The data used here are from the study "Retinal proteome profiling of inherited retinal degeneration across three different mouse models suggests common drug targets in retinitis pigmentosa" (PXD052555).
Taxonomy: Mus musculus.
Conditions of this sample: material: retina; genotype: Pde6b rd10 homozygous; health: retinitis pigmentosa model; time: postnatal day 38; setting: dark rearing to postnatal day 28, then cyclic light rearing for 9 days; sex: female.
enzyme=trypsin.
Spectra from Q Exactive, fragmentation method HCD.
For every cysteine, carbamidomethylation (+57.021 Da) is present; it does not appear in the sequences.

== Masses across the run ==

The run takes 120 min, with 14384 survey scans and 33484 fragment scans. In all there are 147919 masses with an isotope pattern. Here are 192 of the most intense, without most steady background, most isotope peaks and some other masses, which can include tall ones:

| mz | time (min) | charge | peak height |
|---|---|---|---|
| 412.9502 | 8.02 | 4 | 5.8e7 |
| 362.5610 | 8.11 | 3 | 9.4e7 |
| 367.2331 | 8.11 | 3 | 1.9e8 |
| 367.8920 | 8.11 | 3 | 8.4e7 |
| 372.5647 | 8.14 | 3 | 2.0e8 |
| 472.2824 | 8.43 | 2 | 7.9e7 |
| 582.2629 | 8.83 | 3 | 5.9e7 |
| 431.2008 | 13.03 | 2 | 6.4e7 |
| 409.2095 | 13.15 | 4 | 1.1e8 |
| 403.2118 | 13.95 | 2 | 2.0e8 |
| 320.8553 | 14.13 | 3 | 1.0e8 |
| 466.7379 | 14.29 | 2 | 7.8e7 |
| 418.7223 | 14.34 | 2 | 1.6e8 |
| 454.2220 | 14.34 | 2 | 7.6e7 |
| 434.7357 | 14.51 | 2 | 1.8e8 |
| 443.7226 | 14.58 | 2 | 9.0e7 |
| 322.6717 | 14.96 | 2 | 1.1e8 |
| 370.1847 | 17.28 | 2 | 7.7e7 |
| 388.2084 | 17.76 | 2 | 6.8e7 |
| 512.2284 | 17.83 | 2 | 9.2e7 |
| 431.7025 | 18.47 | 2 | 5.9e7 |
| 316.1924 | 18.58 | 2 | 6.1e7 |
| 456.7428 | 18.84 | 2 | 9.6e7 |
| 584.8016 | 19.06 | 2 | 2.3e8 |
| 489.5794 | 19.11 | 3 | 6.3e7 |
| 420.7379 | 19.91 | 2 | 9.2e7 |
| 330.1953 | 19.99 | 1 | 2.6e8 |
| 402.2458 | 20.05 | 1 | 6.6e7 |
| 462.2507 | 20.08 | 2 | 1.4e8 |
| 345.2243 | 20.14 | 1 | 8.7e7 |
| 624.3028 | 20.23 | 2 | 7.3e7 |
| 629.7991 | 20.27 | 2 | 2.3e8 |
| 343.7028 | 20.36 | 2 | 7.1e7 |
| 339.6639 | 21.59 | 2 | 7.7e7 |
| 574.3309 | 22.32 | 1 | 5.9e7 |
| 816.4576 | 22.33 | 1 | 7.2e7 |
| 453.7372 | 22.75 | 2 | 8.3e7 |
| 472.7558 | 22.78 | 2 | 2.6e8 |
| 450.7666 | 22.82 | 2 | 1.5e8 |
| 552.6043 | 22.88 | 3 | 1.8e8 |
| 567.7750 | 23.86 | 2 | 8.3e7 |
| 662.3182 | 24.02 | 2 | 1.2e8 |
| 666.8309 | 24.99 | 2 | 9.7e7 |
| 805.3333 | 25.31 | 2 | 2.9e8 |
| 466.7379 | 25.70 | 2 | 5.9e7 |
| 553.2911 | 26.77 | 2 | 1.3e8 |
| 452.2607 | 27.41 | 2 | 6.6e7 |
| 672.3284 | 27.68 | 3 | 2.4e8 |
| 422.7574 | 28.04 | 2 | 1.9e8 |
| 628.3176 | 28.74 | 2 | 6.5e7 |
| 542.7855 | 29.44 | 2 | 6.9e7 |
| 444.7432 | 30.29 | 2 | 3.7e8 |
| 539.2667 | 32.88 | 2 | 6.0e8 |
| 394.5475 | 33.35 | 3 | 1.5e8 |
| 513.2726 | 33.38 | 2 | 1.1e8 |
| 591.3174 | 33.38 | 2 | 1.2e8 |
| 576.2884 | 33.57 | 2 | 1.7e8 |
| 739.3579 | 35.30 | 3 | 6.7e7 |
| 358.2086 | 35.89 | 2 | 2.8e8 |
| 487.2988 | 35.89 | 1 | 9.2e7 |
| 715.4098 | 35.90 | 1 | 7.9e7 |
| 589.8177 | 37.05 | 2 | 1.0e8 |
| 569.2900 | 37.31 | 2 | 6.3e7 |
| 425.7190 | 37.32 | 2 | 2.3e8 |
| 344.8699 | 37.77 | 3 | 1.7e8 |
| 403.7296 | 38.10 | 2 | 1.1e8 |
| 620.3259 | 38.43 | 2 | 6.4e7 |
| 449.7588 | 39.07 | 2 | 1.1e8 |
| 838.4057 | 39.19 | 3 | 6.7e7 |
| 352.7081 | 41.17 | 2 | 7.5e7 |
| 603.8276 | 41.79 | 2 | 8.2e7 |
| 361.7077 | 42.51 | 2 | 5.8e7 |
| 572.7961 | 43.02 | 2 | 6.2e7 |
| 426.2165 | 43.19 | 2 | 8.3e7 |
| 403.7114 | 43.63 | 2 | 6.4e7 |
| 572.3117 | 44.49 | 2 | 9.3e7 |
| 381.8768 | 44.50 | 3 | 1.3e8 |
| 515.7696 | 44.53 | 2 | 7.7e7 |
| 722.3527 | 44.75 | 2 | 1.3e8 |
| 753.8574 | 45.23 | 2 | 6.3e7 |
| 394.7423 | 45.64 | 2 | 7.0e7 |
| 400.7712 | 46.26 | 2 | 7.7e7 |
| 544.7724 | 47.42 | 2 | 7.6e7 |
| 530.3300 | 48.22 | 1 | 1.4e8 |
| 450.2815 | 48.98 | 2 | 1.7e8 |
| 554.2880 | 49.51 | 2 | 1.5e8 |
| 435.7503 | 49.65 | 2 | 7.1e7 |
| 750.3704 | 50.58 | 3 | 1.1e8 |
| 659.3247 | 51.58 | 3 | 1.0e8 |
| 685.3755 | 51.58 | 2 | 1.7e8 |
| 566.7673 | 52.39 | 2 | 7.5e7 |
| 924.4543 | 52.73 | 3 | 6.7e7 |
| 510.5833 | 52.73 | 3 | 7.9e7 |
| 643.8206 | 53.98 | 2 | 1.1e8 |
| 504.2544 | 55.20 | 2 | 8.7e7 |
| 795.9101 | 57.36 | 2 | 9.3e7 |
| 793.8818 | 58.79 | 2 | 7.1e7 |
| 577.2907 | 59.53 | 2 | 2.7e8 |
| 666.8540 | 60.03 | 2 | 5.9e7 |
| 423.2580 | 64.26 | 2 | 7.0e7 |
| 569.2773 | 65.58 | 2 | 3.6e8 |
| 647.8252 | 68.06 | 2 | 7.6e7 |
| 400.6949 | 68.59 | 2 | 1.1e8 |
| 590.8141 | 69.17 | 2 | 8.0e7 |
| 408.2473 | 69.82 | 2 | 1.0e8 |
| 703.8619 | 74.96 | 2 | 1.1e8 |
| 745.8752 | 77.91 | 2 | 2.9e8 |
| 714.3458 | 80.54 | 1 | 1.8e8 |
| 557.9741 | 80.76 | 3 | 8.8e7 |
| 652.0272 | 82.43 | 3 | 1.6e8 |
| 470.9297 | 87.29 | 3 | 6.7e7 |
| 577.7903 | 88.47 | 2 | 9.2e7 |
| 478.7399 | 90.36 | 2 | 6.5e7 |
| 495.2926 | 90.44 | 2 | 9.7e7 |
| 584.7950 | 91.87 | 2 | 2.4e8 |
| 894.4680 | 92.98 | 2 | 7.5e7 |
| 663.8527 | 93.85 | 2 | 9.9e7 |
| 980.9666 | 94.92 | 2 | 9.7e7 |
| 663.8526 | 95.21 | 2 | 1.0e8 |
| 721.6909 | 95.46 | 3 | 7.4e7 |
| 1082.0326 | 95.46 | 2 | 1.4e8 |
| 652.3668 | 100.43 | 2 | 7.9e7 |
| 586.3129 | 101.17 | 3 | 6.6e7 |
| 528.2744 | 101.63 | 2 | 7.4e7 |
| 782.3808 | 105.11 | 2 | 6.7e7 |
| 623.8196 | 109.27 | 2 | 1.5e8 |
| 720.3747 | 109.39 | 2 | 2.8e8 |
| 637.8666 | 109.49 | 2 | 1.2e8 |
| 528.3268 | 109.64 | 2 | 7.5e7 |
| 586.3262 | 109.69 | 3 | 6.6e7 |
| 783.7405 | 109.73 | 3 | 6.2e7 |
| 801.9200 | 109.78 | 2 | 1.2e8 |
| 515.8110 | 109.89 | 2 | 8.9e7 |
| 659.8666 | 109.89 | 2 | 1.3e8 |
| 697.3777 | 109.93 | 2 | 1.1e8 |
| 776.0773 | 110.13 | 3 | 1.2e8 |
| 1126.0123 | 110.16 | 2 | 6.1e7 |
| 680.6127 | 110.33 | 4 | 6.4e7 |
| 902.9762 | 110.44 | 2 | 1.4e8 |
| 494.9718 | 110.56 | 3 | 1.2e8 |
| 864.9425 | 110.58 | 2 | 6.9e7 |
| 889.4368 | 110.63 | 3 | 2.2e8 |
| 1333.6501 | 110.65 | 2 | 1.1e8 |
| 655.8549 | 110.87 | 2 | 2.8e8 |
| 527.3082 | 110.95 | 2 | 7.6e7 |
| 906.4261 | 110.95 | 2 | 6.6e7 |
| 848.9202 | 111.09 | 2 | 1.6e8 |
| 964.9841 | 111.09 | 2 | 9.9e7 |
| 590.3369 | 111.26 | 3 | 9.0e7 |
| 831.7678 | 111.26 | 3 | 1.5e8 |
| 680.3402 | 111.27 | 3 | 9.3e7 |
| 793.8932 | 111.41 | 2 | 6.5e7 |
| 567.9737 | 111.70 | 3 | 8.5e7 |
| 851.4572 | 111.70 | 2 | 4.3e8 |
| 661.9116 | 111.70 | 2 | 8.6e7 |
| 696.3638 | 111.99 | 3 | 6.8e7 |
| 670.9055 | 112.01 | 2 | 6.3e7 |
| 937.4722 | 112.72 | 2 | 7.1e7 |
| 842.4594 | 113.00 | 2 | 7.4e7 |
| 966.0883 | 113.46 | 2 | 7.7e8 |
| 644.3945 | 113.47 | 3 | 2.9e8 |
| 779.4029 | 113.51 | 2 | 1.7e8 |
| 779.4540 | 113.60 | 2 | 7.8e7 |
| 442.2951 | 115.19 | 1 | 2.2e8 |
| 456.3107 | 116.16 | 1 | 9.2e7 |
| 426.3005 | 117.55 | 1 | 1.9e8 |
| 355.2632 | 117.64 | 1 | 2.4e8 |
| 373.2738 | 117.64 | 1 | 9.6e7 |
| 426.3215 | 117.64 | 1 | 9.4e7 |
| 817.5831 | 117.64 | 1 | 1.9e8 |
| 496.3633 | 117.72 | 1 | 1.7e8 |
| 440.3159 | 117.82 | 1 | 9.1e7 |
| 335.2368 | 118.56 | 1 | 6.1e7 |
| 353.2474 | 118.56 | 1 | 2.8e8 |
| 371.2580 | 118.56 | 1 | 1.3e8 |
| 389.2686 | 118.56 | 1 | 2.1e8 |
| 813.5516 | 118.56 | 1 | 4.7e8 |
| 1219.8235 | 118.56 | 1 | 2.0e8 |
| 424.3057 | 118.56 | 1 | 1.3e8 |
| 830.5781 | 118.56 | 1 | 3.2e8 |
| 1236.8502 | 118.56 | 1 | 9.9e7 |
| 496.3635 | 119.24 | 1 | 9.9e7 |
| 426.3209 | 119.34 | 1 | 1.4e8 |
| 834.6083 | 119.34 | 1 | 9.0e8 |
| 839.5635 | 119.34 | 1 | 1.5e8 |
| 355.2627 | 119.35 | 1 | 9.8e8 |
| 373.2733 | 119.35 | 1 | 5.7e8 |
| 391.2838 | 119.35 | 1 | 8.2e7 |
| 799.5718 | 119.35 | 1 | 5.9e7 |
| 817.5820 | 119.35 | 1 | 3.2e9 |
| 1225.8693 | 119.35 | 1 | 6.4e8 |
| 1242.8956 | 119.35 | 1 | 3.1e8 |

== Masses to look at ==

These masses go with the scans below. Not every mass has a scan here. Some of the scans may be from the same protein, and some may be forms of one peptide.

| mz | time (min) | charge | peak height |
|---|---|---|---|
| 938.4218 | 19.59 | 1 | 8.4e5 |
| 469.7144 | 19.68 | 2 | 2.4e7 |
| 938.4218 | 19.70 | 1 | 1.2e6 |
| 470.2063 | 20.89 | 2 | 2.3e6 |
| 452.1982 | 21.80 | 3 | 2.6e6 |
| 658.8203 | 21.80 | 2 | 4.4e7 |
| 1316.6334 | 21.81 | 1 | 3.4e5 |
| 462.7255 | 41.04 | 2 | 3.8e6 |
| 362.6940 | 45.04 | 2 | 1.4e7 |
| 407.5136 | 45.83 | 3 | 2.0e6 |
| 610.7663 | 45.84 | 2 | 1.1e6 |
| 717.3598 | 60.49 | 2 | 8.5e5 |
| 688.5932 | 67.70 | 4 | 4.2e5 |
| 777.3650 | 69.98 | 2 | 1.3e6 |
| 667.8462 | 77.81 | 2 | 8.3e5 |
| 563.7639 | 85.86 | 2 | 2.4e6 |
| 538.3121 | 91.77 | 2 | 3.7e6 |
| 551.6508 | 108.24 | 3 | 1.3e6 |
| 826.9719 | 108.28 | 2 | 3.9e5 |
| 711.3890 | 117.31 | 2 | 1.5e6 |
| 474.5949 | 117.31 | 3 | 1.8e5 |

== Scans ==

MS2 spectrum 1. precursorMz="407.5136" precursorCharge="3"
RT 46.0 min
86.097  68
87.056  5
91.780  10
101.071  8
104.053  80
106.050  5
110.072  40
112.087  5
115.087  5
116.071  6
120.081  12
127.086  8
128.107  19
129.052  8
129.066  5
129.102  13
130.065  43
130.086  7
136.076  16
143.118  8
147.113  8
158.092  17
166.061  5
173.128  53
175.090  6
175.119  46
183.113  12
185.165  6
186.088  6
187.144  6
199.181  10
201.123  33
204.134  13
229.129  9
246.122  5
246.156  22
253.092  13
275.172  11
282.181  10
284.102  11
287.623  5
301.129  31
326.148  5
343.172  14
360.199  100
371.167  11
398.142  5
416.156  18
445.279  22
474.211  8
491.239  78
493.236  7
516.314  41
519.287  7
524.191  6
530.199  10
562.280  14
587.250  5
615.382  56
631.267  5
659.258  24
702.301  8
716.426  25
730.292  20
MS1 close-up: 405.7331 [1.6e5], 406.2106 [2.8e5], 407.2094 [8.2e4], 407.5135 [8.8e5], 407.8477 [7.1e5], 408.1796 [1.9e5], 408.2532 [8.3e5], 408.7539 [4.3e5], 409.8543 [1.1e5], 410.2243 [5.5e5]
Putative peptide: YHDWGAMNAR
Estimated confidence: 99%
Explained peaks:
* 87.056 = imm. N
* 101.071 = int. GA-CO
* 104.053 = imm. M
* 110.072 = imm. H
* 112.087 = imm. R-NH3
* 129.066 = int. GA
* 136.076 = imm. Y
* 158.092 = y1-NH3
* 175.119 = y1
* 186.088 = int. NA
* 229.129 = y2-NH3
* 246.122 = y4²⁺
* 246.156 = y2
* 253.092 = int. HD
* 301.129 = b2
* 343.172 = y3-NH3
* 360.199 = y3
* 398.142 = b3-H2O
* 416.156 = b3
* 474.211 = y4-NH3
* 491.239 = y4
* 562.280 = y5
* 659.258 = b5
* 702.301 = a6
* 730.292 = b6
Likely interfering peptide: VTVAGLAGK, 2+, precursor 408.25. Ions: y1 147.113, b2 201.123, y2 204.134, y3 275.172, y5 445.279, y6 516.314, y7 615.382, y8 716.426

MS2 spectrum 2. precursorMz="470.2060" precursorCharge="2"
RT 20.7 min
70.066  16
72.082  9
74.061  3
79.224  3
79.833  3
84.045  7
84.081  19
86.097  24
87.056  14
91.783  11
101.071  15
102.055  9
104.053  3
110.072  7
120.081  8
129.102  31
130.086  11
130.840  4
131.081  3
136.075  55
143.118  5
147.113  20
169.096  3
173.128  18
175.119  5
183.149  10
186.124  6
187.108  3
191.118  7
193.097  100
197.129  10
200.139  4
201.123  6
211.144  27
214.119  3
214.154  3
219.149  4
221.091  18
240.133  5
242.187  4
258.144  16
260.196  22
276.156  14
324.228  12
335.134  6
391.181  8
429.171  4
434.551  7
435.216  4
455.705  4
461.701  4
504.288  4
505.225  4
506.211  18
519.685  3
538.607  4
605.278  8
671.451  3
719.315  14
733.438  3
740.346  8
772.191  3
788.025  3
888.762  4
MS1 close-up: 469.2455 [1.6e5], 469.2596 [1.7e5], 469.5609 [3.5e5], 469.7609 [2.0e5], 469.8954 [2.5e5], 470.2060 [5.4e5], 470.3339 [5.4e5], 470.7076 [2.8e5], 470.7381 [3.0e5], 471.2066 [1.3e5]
Putative peptide: GYNVN(+0.98)DEK
Estimated confidence: 98%
Explained peaks:
* 72.082 = imm. V
* 84.045 = imm. E-H2O
* 84.081 = imm. K-NH3
* 87.056 = imm. N
* 102.055 = imm. E
* 129.102 = y1-H2O
* 130.086 = y1-NH3
* 136.075 = imm. Y
* 147.113 = y1
* 186.124 = int. NV-CO
* 193.097 = a2
* 214.119 = int. NV
* 221.091 = b2
* 258.144 = y2-H2O
* 276.156 = y2
* 335.134 = b3
* 391.181 = y3
* 506.211 = y4
* 605.278 = y5
* 719.315 = y6

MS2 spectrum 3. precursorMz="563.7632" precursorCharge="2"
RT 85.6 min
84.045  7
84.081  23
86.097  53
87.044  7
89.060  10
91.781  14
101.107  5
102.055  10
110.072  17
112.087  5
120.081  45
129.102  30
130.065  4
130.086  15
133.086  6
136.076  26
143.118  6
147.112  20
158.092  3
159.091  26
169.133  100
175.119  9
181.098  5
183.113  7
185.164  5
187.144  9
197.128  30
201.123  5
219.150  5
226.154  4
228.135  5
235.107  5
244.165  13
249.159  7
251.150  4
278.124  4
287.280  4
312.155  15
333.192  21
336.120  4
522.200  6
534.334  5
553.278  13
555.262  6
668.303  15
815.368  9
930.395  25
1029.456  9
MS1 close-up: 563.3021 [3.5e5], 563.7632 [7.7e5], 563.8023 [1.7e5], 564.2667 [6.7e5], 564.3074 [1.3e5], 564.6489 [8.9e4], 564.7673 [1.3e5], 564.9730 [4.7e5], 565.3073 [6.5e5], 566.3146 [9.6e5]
Putative peptide: PVDFN(+0.98)GYWK
Estimated confidence: 99%
Explained peaks:
* 84.081 = imm. K-NH3
* 101.107 = imm. K
* 120.081 = imm. F
* 129.102 = y1-H2O
* 130.086 = y1-NH3
* 136.076 = imm. Y
* 147.112 = y1
* 159.091 = imm. W
* 169.133 = a2
* 197.128 = b2
* 312.155 = b3
* 333.192 = y2
* 336.120 = int. N(+0.98)GY
* 522.200 = int. N(+0.98)GYW
* 553.278 = y4
* 668.303 = y5
* 815.368 = y6
* 930.395 = y7
* 1029.456 = y8

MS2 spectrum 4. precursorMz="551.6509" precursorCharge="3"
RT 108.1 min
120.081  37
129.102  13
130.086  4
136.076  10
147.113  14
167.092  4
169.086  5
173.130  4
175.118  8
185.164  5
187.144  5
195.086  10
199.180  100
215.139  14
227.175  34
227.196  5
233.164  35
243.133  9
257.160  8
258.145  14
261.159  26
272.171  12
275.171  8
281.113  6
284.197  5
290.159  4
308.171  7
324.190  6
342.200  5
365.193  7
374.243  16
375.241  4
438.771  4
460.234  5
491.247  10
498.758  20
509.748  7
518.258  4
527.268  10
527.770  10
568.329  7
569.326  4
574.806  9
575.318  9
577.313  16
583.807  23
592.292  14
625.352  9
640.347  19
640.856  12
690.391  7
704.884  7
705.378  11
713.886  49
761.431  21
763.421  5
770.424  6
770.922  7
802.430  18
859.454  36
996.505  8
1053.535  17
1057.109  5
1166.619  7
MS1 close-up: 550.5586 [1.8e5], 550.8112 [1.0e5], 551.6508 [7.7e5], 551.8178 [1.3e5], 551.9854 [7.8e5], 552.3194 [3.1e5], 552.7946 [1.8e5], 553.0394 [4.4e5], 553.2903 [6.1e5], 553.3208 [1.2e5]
Putative peptide: LLFILGHGPLTSEQK
Estimated confidence: 99%
Explained peaks:
* 120.081 = imm. F
* 129.102 = y1-H2O
* 130.086 = y1-NH3
* 147.113 = y1
* 167.092 = int. GH-CO
* 187.144 = int. LT-CO
* 195.086 = int. GH
* 199.180 = a2
* 215.139 = int. LT
* 227.175 = b2
* 233.164 = int. LF-CO
* 257.160 = y2-H2O
* 258.145 = y2-NH3
* 261.159 = int. LF
* 275.171 = y2
* 284.197 = int. ILG
* 308.171 = int. LGH
* 365.193 = int. LGHG
* 374.243 = b3
* 491.247 = y4
* 498.758 = y9²⁺
* 518.258 = y10-H2O²⁺
* 527.268 = y10²⁺
* 527.770 = y10²⁺ M+1
* 574.806 = y11-H2O²⁺
* 583.807 = y11²⁺
* 592.292 = y5
* 640.347 = y12²⁺
* 704.884 = y13-H2O²⁺
* 705.378 = y6
* 713.886 = y13²⁺
* 761.431 = y14-H2O²⁺
* 770.424 = y14²⁺
* 770.922 = y14²⁺ M+1
* 802.430 = y7
* 859.454 = y8
* 996.505 = y9
* 1053.535 = y10
* 1166.619 = y11

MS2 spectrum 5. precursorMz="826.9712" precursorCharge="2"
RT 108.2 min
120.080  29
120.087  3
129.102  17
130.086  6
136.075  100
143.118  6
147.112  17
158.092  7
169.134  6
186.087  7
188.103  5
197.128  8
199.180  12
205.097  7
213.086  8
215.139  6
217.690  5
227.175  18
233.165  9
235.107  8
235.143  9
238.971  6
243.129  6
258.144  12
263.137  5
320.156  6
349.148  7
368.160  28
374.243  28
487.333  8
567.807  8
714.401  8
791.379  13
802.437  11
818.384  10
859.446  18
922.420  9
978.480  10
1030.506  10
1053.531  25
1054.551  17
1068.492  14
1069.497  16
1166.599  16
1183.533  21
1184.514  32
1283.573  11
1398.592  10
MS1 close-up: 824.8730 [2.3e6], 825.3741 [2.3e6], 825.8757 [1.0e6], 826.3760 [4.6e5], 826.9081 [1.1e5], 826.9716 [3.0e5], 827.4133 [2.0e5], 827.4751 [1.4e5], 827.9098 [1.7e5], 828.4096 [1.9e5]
The same neutral mass as scan 4, in a different charge state and at about the same time. Recurring here: that scan's b2, b3, y1, y7, y8, y10 and y11.
Putative peptide: LLFILGHGPLTSEQK
Estimated confidence: 99%
Explained peaks:
* 120.080 = imm. F
* 129.102 = y1-H2O
* 130.086 = y1-NH3
* 147.112 = y1
* 199.180 = a2
* 227.175 = b2
* 258.144 = y2-NH3
* 374.243 = b3
* 487.333 = b4
* 802.437 = y7
* 859.446 = y8
* 1053.531 = y10
* 1166.599 = y11

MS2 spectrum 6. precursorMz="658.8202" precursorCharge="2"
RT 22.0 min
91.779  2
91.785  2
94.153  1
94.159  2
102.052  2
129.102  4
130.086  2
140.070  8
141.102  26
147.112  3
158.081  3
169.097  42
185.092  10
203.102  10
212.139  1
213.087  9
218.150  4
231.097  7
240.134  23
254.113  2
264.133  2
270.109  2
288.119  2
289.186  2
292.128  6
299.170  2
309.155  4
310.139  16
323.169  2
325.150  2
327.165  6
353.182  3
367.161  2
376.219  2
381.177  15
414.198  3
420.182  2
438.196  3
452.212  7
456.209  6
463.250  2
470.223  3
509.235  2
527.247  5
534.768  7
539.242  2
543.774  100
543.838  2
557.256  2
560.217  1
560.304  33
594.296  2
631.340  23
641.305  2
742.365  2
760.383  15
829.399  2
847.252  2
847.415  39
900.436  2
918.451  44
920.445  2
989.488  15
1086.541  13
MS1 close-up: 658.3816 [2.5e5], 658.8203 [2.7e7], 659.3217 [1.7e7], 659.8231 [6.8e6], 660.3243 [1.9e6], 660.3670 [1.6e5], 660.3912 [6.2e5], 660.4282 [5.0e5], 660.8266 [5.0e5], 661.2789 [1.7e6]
Putative peptide: ETPAASEAPSSAAK
Estimated confidence: 99%
Explained peaks:
* 129.102 = y1-H2O
* 130.086 = y1-NH3
* 141.102 = int. PA-CO
* 147.112 = y1
* 169.097 = int. PA
* 185.092 = int. PS
* 203.102 = a2
* 213.087 = b2-H2O
* 218.150 = y2
* 231.097 = b2
* 240.134 = int. PAA
* 270.109 = int. ASE-H2O
* 288.119 = int. ASE
* 289.186 = y3
* 310.139 = b3-H2O
* 327.165 = int. PAAS
* 376.219 = y4
* 381.177 = b4-H2O
* 414.198 = int. PSSAA
* 452.212 = b5-H2O
* 456.209 = int. PAASE
* 463.250 = y5
* 470.223 = b5
* 527.247 = int. PAASEA
* 534.768 = y12-H2O²⁺
* 539.242 = b6-H2O
* 543.774 = y12²⁺
* 557.256 = b6
* 560.304 = y6
* 594.296 = y13²⁺
* 631.340 = y7
* 742.365 = y8-H2O
* 760.383 = y8
* 829.399 = y9-H2O
* 847.415 = y9
* 900.436 = y10-H2O
* 918.451 = y10
* 989.488 = y11
* 1086.541 = y12

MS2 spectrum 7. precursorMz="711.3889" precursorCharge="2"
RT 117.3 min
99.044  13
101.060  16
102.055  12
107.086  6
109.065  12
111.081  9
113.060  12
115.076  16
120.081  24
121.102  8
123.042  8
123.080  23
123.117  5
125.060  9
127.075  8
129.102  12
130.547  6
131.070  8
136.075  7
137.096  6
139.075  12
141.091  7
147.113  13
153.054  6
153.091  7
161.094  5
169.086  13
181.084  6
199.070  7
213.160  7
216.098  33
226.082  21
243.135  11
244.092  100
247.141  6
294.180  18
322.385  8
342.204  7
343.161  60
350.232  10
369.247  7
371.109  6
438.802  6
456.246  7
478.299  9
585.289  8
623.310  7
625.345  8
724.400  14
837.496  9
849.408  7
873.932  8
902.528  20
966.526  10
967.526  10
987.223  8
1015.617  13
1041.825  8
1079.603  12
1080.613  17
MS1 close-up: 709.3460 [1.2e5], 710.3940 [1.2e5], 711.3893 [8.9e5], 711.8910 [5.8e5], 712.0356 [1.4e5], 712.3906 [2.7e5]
Putative peptide: NEVLEIVM(+15.99)AIFK
Estimated confidence: 99%
Explained peaks:
* 102.055 = imm. E
* 120.081 = imm. F
* 129.102 = y1-H2O
* 147.113 = y1
* 213.160 = int. VL
* 216.098 = a2
* 226.082 = b2-H2O
* 243.135 = int. LE
* 244.092 = b2
* 294.180 = y2
* 342.204 = int. EVL
* 343.161 = b3
* 456.246 = b4
* 478.299 = y4
* 585.289 = b5
* 625.345 = y5
* 724.400 = y6
* 837.496 = y7
* 902.528 = y8-CH4SO
* 966.526 = y8
* 967.526 = y8 M+1
* 1015.617 = y9-CH4SO
* 1079.603 = y9

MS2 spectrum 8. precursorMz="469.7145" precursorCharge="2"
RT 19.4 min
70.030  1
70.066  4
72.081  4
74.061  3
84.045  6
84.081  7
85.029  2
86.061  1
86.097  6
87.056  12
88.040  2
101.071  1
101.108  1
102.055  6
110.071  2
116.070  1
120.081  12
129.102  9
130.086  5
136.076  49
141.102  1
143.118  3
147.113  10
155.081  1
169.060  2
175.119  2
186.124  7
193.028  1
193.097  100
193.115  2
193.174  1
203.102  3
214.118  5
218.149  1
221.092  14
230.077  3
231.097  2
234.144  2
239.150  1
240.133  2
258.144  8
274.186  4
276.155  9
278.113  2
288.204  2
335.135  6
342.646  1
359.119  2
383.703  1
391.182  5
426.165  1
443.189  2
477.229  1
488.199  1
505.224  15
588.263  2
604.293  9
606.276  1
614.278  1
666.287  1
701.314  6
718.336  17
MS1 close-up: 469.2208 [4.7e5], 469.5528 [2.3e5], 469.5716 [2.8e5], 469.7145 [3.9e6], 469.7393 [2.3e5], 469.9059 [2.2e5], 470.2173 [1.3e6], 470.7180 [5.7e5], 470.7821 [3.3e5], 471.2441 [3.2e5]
Compared with scan 2, the neutral mass is about 0.98 Da lighter. Recurring here: that scan's b2, b3, y1, y2 and y3. Moved by the same mass: scan 2's y4 to 505.224, y5 to 604.293, y6 to 718.336.
Putative peptide: GYNVNDEK
Estimated confidence: 99%
Explained peaks:
* 72.081 = imm. V
* 84.045 = imm. E-H2O
* 84.081 = imm. K-NH3
* 87.056 = imm. N
* 88.040 = imm. D
* 101.108 = imm. K
* 102.055 = imm. E
* 129.102 = y1-H2O
* 130.086 = y1-NH3
* 136.076 = imm. Y
* 147.113 = y1
* 186.124 = int. NV-CO
* 193.097 = a2
* 214.118 = int. NV
* 221.092 = b2
* 230.077 = int. ND
* 258.144 = y2-H2O
* 276.155 = y2
* 278.113 = int. YN
* 335.135 = b3
* 359.119 = int. NDE
* 391.182 = y3
* 443.189 = int. NVND
* 488.199 = y4-NH3
* 505.224 = y4
* 604.293 = y5
* 701.314 = y6-NH3
* 718.336 = y6

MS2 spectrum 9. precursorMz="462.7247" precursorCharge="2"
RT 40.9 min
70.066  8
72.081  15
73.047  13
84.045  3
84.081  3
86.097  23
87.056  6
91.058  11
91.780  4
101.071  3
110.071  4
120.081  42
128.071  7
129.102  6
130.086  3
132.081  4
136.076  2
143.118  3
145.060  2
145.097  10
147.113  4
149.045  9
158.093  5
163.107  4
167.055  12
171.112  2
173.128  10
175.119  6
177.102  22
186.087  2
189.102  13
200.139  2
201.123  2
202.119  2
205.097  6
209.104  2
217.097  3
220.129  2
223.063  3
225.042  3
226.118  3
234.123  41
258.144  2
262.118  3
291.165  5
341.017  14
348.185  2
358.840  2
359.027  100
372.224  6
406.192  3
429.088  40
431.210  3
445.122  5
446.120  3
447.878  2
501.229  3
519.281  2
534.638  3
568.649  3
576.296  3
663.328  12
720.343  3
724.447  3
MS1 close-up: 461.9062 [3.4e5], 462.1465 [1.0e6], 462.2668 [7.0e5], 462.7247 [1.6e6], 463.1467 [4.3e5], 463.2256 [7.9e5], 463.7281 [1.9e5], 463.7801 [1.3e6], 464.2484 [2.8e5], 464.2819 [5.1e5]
Putative peptide: KEDQNYK
Estimated confidence: 45%
Explained peaks:
* 84.045 = imm. E-H2O
* 84.081 = imm. K-NH3
* 87.056 = imm. N
* 101.071 = imm. Q
* 129.102 = y1-H2O
* 130.086 = y1-NH3
* 136.076 = imm. Y
* 147.113 = y1
* 258.144 = b2
* 501.229 = b4

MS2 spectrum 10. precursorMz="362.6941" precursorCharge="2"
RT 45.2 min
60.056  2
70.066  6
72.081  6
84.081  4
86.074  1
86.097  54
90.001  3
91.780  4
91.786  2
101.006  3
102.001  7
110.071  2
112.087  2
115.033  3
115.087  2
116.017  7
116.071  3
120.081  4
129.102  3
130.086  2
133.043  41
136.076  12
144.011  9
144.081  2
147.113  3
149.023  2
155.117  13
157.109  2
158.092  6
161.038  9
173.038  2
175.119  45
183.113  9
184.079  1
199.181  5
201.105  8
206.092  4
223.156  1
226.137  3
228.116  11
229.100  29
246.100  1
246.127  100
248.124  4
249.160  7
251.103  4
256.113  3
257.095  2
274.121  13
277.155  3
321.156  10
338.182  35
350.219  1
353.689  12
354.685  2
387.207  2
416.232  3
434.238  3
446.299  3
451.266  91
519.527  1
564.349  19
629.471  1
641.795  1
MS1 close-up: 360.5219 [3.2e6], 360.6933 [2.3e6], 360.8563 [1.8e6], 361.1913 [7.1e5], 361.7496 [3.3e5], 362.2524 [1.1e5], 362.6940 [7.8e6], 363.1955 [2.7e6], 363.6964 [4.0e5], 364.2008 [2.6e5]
Putative peptide: unidentified

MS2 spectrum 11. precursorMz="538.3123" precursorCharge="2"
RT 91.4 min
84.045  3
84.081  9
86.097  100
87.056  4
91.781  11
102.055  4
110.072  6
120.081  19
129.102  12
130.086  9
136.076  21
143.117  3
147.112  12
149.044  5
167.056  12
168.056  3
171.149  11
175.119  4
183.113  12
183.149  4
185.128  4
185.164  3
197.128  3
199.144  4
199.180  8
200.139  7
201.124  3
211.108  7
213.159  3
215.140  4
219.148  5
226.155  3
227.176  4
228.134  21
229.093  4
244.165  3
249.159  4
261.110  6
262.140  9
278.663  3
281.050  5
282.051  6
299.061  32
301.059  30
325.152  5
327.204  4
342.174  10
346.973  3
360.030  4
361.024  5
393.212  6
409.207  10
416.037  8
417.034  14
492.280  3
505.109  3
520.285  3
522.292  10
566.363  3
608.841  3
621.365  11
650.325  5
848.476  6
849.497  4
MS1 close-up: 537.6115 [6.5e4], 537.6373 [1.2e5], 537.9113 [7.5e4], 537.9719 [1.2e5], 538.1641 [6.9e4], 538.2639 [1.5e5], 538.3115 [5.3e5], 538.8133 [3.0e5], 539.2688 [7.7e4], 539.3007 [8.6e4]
Putative peptide: LNNLVLFDK
Estimated confidence: 99%
Explained peaks:
* 84.081 = imm. K-NH3
* 86.097 = imm. L/I
* 87.056 = imm. N
* 120.081 = imm. F
* 129.102 = y1-H2O
* 130.086 = y1-NH3
* 147.112 = y1
* 185.164 = int. LV-CO
* 200.139 = a2
* 211.108 = b2-NH3
* 213.159 = int. LV
* 228.134 = b2
* 229.093 = int. NN
* 262.140 = y2
* 325.152 = b3-NH3
* 327.204 = int. NLV
* 342.174 = b3
* 409.207 = y3
* 522.292 = y4
* 621.365 = y5
* 848.476 = y7

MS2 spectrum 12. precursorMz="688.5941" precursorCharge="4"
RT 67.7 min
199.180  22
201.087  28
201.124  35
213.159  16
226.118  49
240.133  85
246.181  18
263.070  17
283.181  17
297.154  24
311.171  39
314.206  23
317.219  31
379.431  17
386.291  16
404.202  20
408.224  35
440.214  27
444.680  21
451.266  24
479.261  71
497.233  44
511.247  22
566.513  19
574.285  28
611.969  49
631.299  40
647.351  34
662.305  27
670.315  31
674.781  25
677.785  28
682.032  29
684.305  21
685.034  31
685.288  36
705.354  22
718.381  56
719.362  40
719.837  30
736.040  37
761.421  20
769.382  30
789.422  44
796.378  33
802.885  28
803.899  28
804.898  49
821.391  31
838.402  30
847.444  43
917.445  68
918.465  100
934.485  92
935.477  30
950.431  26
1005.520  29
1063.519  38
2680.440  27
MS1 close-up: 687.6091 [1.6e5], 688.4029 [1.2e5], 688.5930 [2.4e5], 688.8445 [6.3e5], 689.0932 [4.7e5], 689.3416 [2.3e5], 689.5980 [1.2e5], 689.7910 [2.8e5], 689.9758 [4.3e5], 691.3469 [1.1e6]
Putative peptide: APAPAAPAAAEPQAEAPAAAASSEQSVAVK + a sodium ion in place of a proton (+21.982 Da) (site open)
Estimated confidence: 40%
Explained peaks:
* 201.087 = int. AE
* 226.118 = int. PQ
* 240.133 = b3
* 246.181 = y2
* 297.154 = int. PQA
* 311.171 = int. APAA
* 317.219 = y3
* 408.224 = b5
* 440.214 = int. PAAAE
* 451.266 = a6
* 479.261 = b6
* 647.351 = b8
* 718.381 = b9
* 769.382 = y16²⁺
* 789.422 = b10
* 796.378 = y17-NH3²⁺
* 804.898 = y17²⁺
* 847.444 = y8
* 917.445 = y19²⁺
* 918.465 = b11
* 934.485 = y9
* 1005.520 = y10

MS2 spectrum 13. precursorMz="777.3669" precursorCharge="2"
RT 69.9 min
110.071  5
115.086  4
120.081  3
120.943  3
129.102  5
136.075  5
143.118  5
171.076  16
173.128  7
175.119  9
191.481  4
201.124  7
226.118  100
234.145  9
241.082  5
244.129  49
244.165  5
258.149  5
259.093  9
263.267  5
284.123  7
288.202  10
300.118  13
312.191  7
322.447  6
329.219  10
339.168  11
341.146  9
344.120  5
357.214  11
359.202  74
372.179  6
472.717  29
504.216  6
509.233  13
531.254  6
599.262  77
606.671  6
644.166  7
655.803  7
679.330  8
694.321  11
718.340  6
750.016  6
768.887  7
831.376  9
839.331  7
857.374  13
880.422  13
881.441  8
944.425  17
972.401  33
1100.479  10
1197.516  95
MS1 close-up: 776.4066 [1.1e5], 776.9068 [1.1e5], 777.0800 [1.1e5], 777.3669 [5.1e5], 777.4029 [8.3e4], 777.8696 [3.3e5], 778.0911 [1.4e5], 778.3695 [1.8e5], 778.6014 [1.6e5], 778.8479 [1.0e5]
Putative peptide: GSVLPQDYYGDPSR
Estimated confidence: 99%
Explained peaks:
* 136.075 = imm. Y
* 175.119 = y1
* 226.118 = b3-H2O
* 244.129 = b3
* 300.118 = int. DPS
* 329.219 = a4
* 341.146 = int. PQD
* 357.214 = b4
* 359.202 = y3
* 531.254 = y5
* 599.262 = y10²⁺
* 655.803 = y11²⁺
* 679.330 = b7-H2O
* 694.321 = y6
* 857.374 = y7
* 972.401 = y8
* 1100.479 = y9
* 1197.516 = y10

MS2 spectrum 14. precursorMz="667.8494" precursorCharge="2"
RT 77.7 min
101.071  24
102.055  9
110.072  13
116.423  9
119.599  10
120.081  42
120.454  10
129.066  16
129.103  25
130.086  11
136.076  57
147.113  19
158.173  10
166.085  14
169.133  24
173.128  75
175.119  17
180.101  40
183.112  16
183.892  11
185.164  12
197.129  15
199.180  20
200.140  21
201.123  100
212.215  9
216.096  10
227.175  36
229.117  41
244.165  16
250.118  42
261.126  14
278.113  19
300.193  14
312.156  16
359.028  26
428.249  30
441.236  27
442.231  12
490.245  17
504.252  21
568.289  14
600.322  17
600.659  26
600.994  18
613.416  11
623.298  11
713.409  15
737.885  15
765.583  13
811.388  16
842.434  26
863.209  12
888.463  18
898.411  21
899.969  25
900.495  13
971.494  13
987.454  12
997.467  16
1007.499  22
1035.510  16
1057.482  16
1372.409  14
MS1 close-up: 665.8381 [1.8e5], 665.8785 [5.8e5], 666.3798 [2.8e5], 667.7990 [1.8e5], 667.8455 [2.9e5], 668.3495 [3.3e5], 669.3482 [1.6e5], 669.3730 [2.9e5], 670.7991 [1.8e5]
Putative peptide: TVVM(+15.99)GDLLIDDK
Estimated confidence: 99%
Explained peaks:
* 129.103 = y1-H2O
* 130.086 = y1-NH3
* 147.113 = y1
* 173.128 = a2
* 183.112 = b2-H2O
* 201.123 = b2
* 300.193 = b3
* 490.245 = y4
* 504.252 = b5
* 888.463 = y8
* 1035.510 = y9

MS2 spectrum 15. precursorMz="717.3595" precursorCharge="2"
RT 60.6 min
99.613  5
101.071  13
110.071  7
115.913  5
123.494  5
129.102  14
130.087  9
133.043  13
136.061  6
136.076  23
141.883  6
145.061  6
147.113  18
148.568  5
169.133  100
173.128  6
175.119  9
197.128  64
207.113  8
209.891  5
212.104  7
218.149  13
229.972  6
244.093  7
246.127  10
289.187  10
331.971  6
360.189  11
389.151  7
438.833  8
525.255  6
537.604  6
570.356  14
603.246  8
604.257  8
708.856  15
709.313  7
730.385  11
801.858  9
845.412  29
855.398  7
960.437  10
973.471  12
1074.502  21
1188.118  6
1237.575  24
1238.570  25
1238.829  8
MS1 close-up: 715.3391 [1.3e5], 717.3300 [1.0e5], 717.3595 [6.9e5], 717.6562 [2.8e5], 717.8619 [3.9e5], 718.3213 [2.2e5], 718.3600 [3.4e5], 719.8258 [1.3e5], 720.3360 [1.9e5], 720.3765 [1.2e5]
Putative peptide: PVYTQDCPLAAAK
Estimated confidence: 99%
Explained peaks:
* 101.071 = imm. Q
* 129.102 = y1-H2O
* 130.087 = y1-NH3
* 133.043 = imm. C(cam)
* 136.076 = imm. Y
* 147.113 = y1
* 169.133 = a2
* 197.128 = b2
* 218.149 = y2
* 244.093 = int. QD
* 289.187 = y3
* 360.189 = b3
* 570.356 = y6
* 730.385 = y7
* 845.412 = y8
* 973.471 = y9
* 1074.502 = b9
* 1237.575 = y11
* 1238.570 = y11 M+1

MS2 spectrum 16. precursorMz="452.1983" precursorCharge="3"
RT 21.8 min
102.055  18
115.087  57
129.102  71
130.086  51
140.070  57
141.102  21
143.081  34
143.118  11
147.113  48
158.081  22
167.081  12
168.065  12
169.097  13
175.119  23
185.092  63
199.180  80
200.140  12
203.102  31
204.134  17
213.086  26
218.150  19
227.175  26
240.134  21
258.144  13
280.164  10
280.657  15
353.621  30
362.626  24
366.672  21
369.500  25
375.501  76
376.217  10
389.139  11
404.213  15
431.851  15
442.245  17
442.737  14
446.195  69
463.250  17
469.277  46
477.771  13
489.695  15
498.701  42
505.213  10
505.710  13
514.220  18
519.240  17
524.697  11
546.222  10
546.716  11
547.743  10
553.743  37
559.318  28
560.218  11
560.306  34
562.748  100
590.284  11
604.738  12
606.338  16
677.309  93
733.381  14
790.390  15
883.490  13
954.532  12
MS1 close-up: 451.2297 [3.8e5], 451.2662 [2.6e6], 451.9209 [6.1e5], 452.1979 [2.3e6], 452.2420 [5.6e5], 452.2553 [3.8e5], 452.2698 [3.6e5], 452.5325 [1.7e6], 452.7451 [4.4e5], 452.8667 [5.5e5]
Relative to scan 6, the neutral mass is about 37.95 Da heavier. Recurring here: scan 6's y1, y2, y4, y5 and y6. Shifted by that mass, divided by the ion's charge: that scan's y12²⁺ to 562.748.
Putative peptide: ETPAASEAPSSAAK, carrying a calcium ion in place of two protons (+37.947 Da) at an undetermined site
Estimated confidence: 90%
Explained peaks:
* 102.055 = a1
* 129.102 = y1-H2O
* 130.086 = y1-NH3
* 147.113 = y1
* 200.140 = y2-H2O
* 203.102 = a2
* 213.086 = b2-H2O
* 218.150 = y2
* 240.134 = int. PAA
* 280.657 = y6²⁺
* 375.501 = y12³⁺
* 376.217 = y4
* 446.195 = p-H2O³⁺
* 463.250 = y5
* 505.213 = y11-H2O²⁺
* 505.710 = y11-NH3²⁺
* 514.220 = y11²⁺
* 553.743 = y12-H2O²⁺
* 560.306 = y6
* 562.748 = y12²⁺

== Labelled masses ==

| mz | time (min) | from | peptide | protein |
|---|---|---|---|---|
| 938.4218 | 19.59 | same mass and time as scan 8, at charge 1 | GYNVNDEK | Basp1 |
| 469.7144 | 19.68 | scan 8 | GYNVNDEK | Basp1 |
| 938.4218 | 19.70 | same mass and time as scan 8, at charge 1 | GYNVNDEK | Basp1 |
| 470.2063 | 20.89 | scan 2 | GYNVN(+0.98)DEK | Basp1 |
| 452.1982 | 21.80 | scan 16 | ETPAASEAPSSAAK and a calcium ion in place of two protons (+37.947 Da), position not fixed by the fragments | Basp1 |
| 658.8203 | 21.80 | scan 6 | ETPAASEAPSSAAK | Basp1 |
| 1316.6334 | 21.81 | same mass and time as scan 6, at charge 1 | ETPAASEAPSSAAK | Basp1 |
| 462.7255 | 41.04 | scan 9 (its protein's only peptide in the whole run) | KEDQNYK (only a guess) | Slc22a14, if the peptide is right (rests on one peptide) |
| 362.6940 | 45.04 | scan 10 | unknown | - |
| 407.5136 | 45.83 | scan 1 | YHDWGAMNAR | Crygd (or a close relative) |
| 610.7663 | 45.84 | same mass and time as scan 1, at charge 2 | YHDWGAMNAR | Crygd (or a close relative) |
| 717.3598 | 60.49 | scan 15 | PVYTQDCPLAAAK | Aars1 |
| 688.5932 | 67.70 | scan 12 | APAPAAPAAAEPQAEAPAAAASSEQSVAVK with a sodium ion in place of a proton (+21.982 Da); the site is not settled (only a guess) | Basp1, if the peptide is right |
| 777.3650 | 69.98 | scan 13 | GSVLPQDYYGDPSR | Ctbp2 (or a close relative) |
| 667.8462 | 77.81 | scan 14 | TVVM(+15.99)GDLLIDDK | Nt5c |
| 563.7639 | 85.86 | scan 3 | PVDFN(+0.98)GYWK | Rbp1 |
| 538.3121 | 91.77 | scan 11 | LNNLVLFDK | Rps25 |
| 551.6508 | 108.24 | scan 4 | LLFILGHGPLTSEQK | Obp1a |
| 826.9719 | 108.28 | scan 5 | LLFILGHGPLTSEQK | Obp1a |
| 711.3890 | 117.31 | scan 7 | NEVLEIVM(+15.99)AIFK | Rcvrn |
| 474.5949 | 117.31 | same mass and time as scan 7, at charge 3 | NEVLEIVM(+15.99)AIFK | Rcvrn |

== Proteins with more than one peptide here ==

- Scans 2, 6, 8 and 16: 2 peptides of Brain acid soluble protein 1 (Basp1, Q91XV3). These scans cover residues 11-18 and 182-195 of its 226 residues. Scan 12 may belong here too.